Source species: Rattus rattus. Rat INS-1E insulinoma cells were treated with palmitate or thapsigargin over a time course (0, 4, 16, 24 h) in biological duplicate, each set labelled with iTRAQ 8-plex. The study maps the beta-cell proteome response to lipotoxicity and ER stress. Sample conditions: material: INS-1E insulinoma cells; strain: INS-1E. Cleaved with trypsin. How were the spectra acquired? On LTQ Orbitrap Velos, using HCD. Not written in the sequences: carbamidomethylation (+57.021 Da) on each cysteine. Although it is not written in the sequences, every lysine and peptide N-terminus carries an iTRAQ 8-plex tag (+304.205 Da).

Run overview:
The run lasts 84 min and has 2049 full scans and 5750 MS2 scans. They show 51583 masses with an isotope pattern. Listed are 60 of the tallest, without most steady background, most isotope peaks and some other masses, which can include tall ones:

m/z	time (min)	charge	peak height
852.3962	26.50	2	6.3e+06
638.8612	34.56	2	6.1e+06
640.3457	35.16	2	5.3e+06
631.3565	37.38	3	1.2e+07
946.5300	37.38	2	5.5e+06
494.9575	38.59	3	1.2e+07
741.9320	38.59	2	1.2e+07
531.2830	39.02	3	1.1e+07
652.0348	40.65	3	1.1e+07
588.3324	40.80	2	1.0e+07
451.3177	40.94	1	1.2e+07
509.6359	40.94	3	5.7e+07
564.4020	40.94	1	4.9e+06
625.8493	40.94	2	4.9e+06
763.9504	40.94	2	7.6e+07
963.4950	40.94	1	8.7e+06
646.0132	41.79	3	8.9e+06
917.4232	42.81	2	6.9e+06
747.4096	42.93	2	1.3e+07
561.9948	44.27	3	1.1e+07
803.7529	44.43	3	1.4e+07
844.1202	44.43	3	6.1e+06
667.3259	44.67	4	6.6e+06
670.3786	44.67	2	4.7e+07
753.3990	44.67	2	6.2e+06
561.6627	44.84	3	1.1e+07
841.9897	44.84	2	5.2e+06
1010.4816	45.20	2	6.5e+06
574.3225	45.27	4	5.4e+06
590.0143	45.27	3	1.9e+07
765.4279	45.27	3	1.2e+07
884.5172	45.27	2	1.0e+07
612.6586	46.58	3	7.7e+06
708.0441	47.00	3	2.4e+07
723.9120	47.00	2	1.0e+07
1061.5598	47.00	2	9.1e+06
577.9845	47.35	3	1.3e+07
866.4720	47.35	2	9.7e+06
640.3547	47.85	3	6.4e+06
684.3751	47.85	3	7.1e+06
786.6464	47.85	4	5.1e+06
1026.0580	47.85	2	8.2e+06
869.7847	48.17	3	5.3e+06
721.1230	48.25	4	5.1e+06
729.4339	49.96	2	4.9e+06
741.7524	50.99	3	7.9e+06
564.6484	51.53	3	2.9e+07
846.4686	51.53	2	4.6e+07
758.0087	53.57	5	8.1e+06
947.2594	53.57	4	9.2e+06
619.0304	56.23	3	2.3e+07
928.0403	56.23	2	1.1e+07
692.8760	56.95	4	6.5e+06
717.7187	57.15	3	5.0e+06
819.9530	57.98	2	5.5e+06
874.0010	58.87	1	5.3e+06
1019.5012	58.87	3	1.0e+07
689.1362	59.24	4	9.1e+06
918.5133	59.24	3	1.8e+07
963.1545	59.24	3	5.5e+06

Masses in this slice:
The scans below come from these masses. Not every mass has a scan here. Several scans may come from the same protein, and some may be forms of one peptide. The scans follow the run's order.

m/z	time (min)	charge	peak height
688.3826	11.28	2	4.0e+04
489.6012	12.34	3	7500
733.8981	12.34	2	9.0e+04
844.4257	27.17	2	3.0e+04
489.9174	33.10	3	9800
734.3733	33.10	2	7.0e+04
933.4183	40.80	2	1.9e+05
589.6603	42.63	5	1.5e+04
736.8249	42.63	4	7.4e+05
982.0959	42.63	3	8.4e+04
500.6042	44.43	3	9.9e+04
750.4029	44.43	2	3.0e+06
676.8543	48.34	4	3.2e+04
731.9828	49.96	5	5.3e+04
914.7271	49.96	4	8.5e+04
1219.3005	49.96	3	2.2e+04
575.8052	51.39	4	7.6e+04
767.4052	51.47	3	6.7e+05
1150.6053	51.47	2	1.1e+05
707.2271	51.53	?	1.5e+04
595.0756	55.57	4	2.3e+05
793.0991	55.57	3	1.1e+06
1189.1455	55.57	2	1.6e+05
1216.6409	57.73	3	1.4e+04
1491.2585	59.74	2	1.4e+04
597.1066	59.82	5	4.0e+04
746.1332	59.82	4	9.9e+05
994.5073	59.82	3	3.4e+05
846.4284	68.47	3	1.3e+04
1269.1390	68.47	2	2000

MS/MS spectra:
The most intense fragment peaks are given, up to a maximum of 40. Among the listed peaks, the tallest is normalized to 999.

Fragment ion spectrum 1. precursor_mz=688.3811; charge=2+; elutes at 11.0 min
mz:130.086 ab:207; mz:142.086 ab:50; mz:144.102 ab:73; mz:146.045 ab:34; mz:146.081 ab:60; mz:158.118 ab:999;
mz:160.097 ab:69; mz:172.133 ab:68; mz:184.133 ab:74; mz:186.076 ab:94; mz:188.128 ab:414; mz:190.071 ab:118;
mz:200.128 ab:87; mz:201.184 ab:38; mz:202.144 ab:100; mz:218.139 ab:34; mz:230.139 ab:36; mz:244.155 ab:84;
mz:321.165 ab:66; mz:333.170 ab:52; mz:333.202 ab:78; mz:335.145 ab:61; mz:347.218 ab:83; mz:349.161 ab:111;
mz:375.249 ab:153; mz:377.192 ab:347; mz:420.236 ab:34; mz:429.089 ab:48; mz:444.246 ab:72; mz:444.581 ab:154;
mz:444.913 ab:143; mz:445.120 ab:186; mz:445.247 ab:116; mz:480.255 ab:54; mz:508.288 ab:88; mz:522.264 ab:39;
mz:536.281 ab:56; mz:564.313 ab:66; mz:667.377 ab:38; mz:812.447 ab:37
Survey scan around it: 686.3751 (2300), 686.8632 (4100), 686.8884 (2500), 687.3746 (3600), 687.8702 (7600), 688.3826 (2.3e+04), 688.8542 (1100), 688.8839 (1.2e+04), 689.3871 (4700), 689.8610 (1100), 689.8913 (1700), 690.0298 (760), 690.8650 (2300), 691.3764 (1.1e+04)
Matches: not identified

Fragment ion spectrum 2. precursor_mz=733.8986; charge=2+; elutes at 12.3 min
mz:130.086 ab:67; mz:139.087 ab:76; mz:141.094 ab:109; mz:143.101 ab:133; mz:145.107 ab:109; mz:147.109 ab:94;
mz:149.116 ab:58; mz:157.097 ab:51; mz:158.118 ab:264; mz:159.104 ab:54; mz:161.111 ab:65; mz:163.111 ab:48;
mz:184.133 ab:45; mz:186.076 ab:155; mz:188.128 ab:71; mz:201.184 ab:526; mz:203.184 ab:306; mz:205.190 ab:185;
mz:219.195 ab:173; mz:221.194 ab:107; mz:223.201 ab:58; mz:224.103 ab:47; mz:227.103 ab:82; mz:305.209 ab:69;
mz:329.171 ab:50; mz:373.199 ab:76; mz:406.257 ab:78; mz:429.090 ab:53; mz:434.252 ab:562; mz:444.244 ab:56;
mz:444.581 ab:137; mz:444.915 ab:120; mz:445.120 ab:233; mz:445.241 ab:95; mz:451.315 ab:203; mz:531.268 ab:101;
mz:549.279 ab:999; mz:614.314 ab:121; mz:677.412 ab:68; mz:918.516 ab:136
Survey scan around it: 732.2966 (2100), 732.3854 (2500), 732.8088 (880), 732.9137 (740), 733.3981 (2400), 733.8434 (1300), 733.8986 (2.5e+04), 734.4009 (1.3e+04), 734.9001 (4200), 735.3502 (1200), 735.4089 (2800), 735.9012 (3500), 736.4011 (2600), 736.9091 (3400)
Matches:
1. EDPSGPEK, 99%
From: Monocarboxylate transporter 12 (Slc16a12, D4A734, Rattus norvegicus)
Fragment ions: 451.315 is y1; 677.412 is y3; 918.516 is y6; 434.252 is b1; 549.279 is b2; 531.268 is b2-H2O; 406.257 is a1; 305.209 is tag ion

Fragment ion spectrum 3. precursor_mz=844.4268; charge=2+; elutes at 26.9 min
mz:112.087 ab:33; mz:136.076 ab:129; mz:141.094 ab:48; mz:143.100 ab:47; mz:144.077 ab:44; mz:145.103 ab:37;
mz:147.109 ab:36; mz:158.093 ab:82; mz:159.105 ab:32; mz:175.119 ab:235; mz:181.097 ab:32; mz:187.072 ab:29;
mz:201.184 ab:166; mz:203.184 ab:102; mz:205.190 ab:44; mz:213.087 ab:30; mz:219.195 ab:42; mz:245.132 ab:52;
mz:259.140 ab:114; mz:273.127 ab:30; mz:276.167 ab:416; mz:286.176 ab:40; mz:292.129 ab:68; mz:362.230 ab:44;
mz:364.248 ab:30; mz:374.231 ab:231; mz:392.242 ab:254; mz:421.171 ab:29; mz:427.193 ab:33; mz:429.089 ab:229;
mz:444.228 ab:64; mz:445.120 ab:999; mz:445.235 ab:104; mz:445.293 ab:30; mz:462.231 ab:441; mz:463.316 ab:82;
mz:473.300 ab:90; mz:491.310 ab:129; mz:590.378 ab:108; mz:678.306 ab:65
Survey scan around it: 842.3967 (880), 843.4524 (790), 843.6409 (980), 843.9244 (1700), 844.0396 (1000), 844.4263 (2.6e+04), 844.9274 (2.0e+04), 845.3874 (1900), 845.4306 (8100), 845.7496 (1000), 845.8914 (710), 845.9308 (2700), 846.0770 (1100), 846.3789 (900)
Matches:
1. SVVYQETN(deam)GETR, 99%
From: Phosphoribosyl pyrophosphate synthase-associated protein 1 (Prpsap1, Q63468, Rattus norvegicus)
Fragment ions: 175.119 is y1; 276.167 is y2; 462.231 is y4; 678.306 is y6; 392.242 is b1; 491.310 is b2; 590.378 is b3; 158.093 is y1-NH3; 259.140 is y2-NH3; 473.300 is b2-H2O; 364.248 is a1; 463.316 is a2; 187.072 is internal GE; 292.129 is internal YQ; 421.171 is internal YQE; 112.087 is immonium R-NH3; 136.076 is immonium Y

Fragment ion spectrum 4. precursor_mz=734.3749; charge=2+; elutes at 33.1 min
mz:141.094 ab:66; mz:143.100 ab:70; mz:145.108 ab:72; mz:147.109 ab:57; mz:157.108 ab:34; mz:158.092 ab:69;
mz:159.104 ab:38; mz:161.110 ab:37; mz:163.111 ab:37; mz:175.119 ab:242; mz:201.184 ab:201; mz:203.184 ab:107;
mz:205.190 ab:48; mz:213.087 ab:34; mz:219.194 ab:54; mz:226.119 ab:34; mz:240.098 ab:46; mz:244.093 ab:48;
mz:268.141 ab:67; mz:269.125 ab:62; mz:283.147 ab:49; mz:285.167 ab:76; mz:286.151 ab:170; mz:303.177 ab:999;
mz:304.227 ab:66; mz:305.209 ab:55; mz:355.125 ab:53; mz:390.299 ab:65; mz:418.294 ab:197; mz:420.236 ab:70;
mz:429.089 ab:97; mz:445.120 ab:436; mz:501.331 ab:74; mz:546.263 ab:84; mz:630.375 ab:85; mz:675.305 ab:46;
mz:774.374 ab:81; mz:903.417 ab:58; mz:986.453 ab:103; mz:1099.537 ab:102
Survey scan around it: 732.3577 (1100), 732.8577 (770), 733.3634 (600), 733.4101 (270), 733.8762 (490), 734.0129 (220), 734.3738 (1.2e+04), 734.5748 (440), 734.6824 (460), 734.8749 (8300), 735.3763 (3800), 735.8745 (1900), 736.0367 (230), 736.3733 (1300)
Matches:
1. LM(ox)EVEQDQR, 99%
From: CaM kinase-like vesicle-associated protein (Camkv, Q63092, Rattus norvegicus)
Fragment ions: 175.119 is y1; 303.177 is y2; 546.263 is y4; 675.305 is y5; 774.374 is y6; 903.417 is y7; 418.294 is b1; 157.108 is y1-H2O; 158.092 is y1-NH3; 285.167 is y2-H2O; 286.151 is y2-NH3; 986.453 is y8-CH4SO; 501.331 is b2-CH4SO; 630.375 is b3-CH4SO; 390.299 is a1; 244.093 is internal QD; 305.209 is tag ion

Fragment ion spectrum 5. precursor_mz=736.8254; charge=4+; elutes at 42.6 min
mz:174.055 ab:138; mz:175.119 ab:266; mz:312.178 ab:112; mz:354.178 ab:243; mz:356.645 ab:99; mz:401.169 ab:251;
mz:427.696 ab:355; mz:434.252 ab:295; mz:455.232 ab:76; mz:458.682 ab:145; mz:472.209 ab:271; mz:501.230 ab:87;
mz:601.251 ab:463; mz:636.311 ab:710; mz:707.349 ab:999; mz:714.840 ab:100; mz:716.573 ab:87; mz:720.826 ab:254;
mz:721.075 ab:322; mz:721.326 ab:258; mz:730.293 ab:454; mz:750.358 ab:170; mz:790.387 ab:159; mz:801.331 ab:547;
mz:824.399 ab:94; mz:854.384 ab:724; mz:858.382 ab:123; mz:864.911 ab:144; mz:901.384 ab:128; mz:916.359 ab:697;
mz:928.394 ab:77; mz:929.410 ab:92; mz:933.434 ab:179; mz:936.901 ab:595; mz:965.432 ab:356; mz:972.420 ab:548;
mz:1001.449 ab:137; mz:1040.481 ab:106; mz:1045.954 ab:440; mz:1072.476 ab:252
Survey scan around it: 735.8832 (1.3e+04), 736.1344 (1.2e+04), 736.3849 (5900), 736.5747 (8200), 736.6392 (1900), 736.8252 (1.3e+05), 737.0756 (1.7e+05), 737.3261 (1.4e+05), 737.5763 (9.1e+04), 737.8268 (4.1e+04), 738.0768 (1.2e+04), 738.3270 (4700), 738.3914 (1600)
Matches:
1. ESDAM(ox)FAAERAPDW(diox)VDAEECHR, 85%
From: Hepatocyte growth factor-regulated tyrosine kinase substrate (Hgs, Q9JJ50, Rattus norvegicus)
Fragment ions: 175.119 is y1; 312.178 is y2; 472.209 is y3; 601.251 is y4; 730.293 is y5; 801.331 is y6; 401.169 is y6(2+); 916.359 is y7; 458.682 is y7(2+); 901.384 is y14(2+); 936.901 is y15(2+); 972.420 is y16(2+); 1045.954 is y17(2+); 434.252 is b1; 636.311 is b3; 707.349 is b4; 854.384 is b5; 1001.449 is b6; 714.840 is b10(2+); 750.358 is b11(2+); 965.432 is b14(2+); 356.645 is y5-H2O(2+); 928.394 is y15-NH3(2+); 790.387 is b5-CH4SO; 720.826 is p-CH4SO(4+); 721.075 is p-CH4SO(4+) M+1; 721.326 is p-CH4SO(4+) M+2

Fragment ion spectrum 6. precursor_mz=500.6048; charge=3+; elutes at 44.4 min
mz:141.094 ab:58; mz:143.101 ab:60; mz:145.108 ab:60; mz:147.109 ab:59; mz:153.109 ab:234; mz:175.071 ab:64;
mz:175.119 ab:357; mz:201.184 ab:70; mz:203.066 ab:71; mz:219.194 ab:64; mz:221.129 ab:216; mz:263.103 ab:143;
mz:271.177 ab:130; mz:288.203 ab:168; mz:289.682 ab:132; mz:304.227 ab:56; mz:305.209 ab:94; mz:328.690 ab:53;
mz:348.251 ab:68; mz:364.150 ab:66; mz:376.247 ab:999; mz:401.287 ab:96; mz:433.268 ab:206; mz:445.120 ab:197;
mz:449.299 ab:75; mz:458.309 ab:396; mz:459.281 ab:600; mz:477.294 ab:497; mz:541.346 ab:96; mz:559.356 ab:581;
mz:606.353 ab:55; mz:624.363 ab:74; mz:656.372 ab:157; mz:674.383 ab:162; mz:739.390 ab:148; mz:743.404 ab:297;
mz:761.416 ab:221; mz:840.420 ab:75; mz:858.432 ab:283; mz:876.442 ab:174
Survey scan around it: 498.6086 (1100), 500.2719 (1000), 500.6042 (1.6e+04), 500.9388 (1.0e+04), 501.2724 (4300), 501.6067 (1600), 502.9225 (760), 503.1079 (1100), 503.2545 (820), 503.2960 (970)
Matches:
1. ATFDSDTGLLR, 99%
From: Alpha-mannosidase (Man2b1, F7FG85, Rattus norvegicus)
Fragment ions: 175.119 is y1; 288.203 is y2; 401.287 is y3; 458.309 is y4; 559.356 is y5; 674.383 is y6; 761.416 is y7; 876.442 is y8; 376.247 is b1; 477.294 is b2; 624.363 is b3; 739.390 is b4; 271.177 is y2-NH3; 541.346 is y5-H2O; 656.372 is y6-H2O; 328.690 is y6-H2O(2+); 743.404 is y7-H2O; 858.432 is y8-H2O; 606.353 is b3-H2O; 348.251 is a1; 449.299 is a2; 175.071 is internal DS-CO; 203.066 is internal DS; 263.103 is internal FD; 364.150 is internal TFD; 305.209 is tag ion

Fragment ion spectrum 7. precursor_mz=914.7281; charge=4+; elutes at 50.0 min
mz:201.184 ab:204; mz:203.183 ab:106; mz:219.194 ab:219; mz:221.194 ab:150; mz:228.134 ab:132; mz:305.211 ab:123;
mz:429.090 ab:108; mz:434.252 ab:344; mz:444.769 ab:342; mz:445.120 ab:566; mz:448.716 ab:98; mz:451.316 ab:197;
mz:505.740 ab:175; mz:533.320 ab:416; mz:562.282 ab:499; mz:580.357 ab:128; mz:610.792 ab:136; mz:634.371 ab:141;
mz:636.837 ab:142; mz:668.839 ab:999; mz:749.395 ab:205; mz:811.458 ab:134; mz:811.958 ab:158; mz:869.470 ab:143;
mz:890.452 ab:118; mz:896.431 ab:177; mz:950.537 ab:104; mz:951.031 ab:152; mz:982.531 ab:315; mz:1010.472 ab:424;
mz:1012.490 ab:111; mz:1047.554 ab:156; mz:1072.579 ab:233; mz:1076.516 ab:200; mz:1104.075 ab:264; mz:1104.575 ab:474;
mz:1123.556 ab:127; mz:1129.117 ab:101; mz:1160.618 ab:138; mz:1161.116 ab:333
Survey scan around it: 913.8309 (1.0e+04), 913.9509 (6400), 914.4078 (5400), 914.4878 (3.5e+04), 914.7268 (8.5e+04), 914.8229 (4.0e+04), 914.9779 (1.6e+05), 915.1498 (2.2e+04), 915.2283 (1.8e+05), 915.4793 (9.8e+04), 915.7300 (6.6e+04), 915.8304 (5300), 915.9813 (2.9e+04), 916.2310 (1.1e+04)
Matches:
1. EVTDM(ox)NLNVINEGGIDKLGEYM(ox)EK, 99%
From: Protein Niban 2 (Niban2, B4F7E8, Rattus norvegicus)
Fragment ions: 451.316 is y1; 580.357 is y2; 890.452 is y4; 1076.516 is y6; 811.458 is y8(2+); 982.531 is y12(2+); 1104.075 is y14(2+); 1160.618 is y15(2+); 434.252 is b1; 533.320 is b2; 634.371 is b3; 749.395 is b4; 896.431 is b5; 1010.472 is b6; 1123.556 is b7; 950.537 is y12-CH4SO(2+); 228.134 is internal GGI; 305.211 is tag ion; 811.958 is y8(2+) M+1; 951.031 is y12-CH4SO(2+) M+1; 1104.575 is y14(2+) M+1; 1161.116 is y15(2+) M+1

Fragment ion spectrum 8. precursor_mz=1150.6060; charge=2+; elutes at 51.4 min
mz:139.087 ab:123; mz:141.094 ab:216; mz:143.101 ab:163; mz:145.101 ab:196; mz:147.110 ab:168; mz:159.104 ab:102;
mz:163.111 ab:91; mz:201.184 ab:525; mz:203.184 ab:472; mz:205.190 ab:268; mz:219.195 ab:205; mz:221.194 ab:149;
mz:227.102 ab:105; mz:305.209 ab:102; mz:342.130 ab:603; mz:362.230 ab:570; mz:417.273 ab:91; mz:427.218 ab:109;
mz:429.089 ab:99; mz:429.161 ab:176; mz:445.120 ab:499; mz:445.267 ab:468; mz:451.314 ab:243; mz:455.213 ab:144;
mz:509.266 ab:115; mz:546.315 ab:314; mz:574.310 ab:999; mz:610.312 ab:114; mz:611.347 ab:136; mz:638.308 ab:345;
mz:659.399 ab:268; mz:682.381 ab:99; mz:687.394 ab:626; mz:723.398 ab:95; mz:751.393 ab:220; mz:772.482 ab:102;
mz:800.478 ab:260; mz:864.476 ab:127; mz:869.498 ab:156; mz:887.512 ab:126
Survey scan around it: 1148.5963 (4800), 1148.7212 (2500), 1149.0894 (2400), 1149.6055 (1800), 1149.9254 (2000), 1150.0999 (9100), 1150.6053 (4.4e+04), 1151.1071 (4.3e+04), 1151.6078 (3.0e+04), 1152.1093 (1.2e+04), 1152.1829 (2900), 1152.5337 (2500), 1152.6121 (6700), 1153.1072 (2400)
Matches:
1. GM(ox)ELLSPEDLVNACK, 99%
From: Vacuolar protein-sorting-associated protein 36 (Vps36, P0C0A2, Rattus norvegicus)
Fragment ions: 451.314 is y1; 611.347 is y2; 682.381 is y3; 362.230 is b1; 509.266 is b2; 638.308 is b3; 751.393 is b4; 864.476 is b5; 445.267 is b2-CH4SO; 574.310 is b3-CH4SO; 687.394 is b4-CH4SO; 800.478 is b5-CH4SO; 887.512 is b6-CH4SO; 610.312 is a3; 723.398 is a4; 305.209 is tag ion

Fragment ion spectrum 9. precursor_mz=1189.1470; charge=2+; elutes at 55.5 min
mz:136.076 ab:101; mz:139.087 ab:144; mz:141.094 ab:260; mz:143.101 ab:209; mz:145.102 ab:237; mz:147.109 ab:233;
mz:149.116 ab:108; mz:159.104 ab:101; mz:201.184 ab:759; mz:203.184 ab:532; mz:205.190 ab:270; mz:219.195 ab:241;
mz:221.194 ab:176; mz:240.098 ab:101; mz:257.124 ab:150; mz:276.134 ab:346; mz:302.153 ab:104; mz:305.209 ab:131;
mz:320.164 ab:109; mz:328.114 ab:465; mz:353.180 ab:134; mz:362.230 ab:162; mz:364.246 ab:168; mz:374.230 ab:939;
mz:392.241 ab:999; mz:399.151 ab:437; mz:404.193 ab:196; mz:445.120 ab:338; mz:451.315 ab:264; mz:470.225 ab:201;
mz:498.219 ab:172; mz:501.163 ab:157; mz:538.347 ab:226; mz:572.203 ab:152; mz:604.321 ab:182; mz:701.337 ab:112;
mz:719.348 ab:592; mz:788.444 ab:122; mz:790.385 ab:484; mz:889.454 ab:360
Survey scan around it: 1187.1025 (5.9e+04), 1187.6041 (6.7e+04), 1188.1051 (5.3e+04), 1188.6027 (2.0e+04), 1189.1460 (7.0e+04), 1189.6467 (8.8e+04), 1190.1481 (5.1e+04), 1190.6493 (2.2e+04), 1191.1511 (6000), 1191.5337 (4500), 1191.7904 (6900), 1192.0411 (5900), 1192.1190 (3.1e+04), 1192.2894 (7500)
Matches:
1. SPDDAVFQQIALSYSK, 99%
From: Carboxypeptidase D (Cpd, Q9JHW1, Rattus norvegicus)
Fragment ions: 451.315 is y1; 538.347 is y2; 788.444 is y4; 392.241 is b1; 604.321 is b3; 719.348 is b4; 790.385 is b5; 889.454 is b6; 701.337 is b4-H2O; 364.246 is a1; 328.114 is internal PDD; 399.151 is internal PDDA; 404.193 is internal FQQ; 498.219 is internal PDDAV; 136.076 is immonium Y; 305.209 is tag ion

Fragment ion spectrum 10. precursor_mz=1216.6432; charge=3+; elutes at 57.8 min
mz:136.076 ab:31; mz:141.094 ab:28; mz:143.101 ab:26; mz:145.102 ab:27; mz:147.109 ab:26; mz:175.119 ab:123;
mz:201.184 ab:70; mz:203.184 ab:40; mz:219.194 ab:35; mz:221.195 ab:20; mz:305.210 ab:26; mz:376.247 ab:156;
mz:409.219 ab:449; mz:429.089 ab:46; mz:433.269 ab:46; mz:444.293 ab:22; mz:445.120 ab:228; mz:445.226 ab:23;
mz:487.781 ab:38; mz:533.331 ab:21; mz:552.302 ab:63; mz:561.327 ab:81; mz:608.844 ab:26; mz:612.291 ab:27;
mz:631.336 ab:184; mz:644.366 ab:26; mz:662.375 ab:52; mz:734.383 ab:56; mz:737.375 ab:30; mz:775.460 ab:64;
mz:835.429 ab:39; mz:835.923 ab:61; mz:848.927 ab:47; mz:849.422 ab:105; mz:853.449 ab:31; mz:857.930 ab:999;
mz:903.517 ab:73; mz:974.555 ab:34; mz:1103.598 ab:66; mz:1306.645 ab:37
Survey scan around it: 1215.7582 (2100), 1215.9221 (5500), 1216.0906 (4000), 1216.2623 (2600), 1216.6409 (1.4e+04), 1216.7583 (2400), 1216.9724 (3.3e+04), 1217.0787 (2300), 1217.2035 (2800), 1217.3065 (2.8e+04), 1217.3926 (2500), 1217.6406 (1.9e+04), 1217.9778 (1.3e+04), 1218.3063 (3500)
Matches:
1. AGQTLQAELLVVYGADPGSPDVNGRTPIDYAR, 90%
From: ARF GTPase-activating protein GIT1 (Git1, Q9Z272, Rattus norvegicus)
Fragment ions: 175.119 is y1; 409.219 is y3; 734.383 is y6; 835.429 is y7; 631.336 is y11(2+); 737.375 is y13(2+); 857.930 is y16(2+); 376.247 is b1; 433.269 is b2; 561.327 is b3; 662.375 is b4; 775.460 is b5; 903.517 is b6; 974.555 is b7; 1103.598 is b8; 848.927 is y16-H2O(2+); 849.422 is y16-NH3(2+); 644.366 is b4-H2O; 533.331 is a3; 136.076 is immonium Y; 305.210 is tag ion

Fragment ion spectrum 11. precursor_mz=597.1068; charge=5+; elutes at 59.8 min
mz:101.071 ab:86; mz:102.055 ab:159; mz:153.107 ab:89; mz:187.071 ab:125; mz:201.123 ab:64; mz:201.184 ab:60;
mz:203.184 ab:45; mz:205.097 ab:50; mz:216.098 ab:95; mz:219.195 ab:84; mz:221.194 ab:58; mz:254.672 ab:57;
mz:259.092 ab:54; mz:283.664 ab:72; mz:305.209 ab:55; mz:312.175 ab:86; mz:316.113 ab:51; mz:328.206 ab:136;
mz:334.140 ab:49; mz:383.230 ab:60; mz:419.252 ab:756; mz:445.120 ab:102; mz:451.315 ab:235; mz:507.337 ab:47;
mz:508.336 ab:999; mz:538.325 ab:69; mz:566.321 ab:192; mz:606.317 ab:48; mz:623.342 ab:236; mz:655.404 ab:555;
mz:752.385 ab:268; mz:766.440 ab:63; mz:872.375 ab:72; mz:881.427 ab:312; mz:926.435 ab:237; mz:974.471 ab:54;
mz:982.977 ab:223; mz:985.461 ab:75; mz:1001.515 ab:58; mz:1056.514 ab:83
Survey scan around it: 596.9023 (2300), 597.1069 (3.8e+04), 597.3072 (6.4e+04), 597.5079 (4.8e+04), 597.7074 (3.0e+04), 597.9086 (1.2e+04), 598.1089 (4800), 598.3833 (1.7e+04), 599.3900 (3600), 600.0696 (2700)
Matches:
1. NFGEEVDDENLRELFSQFGK, 99%
From: a variant or close relative of Polyadenylate-binding protein 1 (Pabpc1, Q9EPH8, Rattus norvegicus)
Fragment ions: 451.315 is y1; 508.336 is y2; 254.672 is y2(2+); 655.404 is y3; 328.206 is y3(2+); 1001.515 is y14(2+); 419.252 is b1; 566.321 is b2; 623.342 is b3; 752.385 is b4; 881.427 is b5; 926.435 is b13(2+); 982.977 is b14(2+); 1056.514 is b15(2+); 766.440 is y4-NH3; 606.317 is b3-NH3; 974.471 is b14-NH3(2+); 538.325 is a2; 187.071 is internal GE; 205.097 is internal FG; 216.098 is internal SQ; 259.092 is internal EE; 316.113 is internal GEE; 334.140 is internal FGE; 101.071 is immonium Q; 102.055 is immonium E; 305.209 is tag ion

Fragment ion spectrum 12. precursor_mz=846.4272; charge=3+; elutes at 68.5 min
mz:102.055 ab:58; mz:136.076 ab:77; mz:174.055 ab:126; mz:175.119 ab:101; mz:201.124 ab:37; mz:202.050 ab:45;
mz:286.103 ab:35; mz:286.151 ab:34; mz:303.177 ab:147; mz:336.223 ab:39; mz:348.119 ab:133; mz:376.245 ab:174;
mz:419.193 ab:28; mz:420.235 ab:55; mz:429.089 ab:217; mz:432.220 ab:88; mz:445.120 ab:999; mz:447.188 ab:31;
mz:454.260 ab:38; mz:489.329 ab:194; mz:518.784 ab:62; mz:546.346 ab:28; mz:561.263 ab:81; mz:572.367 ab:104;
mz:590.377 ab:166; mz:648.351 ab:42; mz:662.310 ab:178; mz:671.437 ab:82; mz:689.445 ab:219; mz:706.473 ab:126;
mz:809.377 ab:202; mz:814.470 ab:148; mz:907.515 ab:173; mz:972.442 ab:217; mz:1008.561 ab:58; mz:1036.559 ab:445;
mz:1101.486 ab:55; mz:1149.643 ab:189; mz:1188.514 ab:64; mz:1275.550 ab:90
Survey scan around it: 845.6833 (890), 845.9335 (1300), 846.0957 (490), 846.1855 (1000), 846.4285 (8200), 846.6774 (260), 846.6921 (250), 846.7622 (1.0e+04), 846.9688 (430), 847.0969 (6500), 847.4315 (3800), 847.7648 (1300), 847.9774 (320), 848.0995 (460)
Matches:
1. ALTVW(diox)ELISSEYFTEEQR, 90%
From: Plectin (Plec, P30427, Rattus norvegicus)
Fragment ions: 175.119 is y1; 303.177 is y2; 432.220 is y3; 561.263 is y4; 662.310 is y5; 809.377 is y6; 972.442 is y7; 1101.486 is y8; 1188.514 is y9; 1275.550 is y10; 376.245 is b1; 489.329 is b2; 590.377 is b3; 689.445 is b4; 907.515 is b5; 1036.559 is b6; 1149.643 is b7; 286.151 is y2-NH3; 572.367 is b3-H2O; 671.437 is b4-H2O; 1008.561 is a6; 201.124 is internal TV; 348.119 is internal W(diox)E; 419.193 is internal TVW(diox); 447.188 is internal VW(diox)E; 102.055 is immonium E; 136.076 is immonium Y

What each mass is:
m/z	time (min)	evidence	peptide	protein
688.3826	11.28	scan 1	unknown	-
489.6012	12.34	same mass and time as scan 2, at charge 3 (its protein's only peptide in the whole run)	EDPSGPEK	Slc16a12 (rests on one peptide)
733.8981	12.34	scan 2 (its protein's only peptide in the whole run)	EDPSGPEK	Slc16a12 (rests on one peptide)
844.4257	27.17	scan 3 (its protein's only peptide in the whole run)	SVVYQETN(deam)GETR	Prpsap1 (rests on one peptide)
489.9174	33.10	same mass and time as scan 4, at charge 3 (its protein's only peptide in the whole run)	LM(ox)EVEQDQR	Camkv (rests on one peptide)
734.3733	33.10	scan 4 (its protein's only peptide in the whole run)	LM(ox)EVEQDQR	Camkv (rests on one peptide)
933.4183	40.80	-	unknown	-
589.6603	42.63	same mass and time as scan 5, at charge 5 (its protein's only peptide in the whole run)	ESDAM(ox)FAAERAPDW(diox)VDAEECHR	Hgs (rests on one peptide)
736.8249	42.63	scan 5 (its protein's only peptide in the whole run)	ESDAM(ox)FAAERAPDW(diox)VDAEECHR	Hgs (rests on one peptide)
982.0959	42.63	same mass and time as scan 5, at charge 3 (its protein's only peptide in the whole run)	ESDAM(ox)FAAERAPDW(diox)VDAEECHR	Hgs (rests on one peptide)
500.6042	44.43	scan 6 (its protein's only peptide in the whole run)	ATFDSDTGLLR	Man2b1 (rests on one peptide)
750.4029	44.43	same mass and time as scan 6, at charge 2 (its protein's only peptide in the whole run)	ATFDSDTGLLR	Man2b1 (rests on one peptide)
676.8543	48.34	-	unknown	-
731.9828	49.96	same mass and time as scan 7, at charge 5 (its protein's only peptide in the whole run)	EVTDM(ox)NLNVINEGGIDKLGEYM(ox)EK	Niban2 (rests on one peptide)
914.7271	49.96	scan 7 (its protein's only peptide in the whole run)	EVTDM(ox)NLNVINEGGIDKLGEYM(ox)EK	Niban2 (rests on one peptide)
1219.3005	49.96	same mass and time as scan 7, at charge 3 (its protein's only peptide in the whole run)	EVTDM(ox)NLNVINEGGIDKLGEYM(ox)EK	Niban2 (rests on one peptide)
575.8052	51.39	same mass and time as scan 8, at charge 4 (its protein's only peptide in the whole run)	GM(ox)ELLSPEDLVNACK	Vps36 (rests on one peptide)
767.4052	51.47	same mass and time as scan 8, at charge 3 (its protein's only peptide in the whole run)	GM(ox)ELLSPEDLVNACK	Vps36 (rests on one peptide)
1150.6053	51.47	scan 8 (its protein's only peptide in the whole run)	GM(ox)ELLSPEDLVNACK	Vps36 (rests on one peptide)
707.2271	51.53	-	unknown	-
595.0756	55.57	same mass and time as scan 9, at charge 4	SPDDAVFQQIALSYSK	Cpd
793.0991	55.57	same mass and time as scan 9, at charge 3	SPDDAVFQQIALSYSK	Cpd
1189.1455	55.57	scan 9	SPDDAVFQQIALSYSK	Cpd
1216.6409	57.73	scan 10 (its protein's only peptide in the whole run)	AGQTLQAELLVVYGADPGSPDVNGRTPIDYAR	Git1 (rests on one peptide)
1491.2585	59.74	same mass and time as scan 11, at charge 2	NFGEEVDDENLRELFSQFGK	a variant or close relative of Pabpc1
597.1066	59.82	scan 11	NFGEEVDDENLRELFSQFGK	a variant or close relative of Pabpc1
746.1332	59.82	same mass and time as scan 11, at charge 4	NFGEEVDDENLRELFSQFGK	a variant or close relative of Pabpc1
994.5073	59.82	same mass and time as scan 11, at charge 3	NFGEEVDDENLRELFSQFGK	a variant or close relative of Pabpc1
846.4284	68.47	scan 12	ALTVW(diox)ELISSEYFTEEQR	Plec
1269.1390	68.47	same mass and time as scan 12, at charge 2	ALTVW(diox)ELISSEYFTEEQR	Plec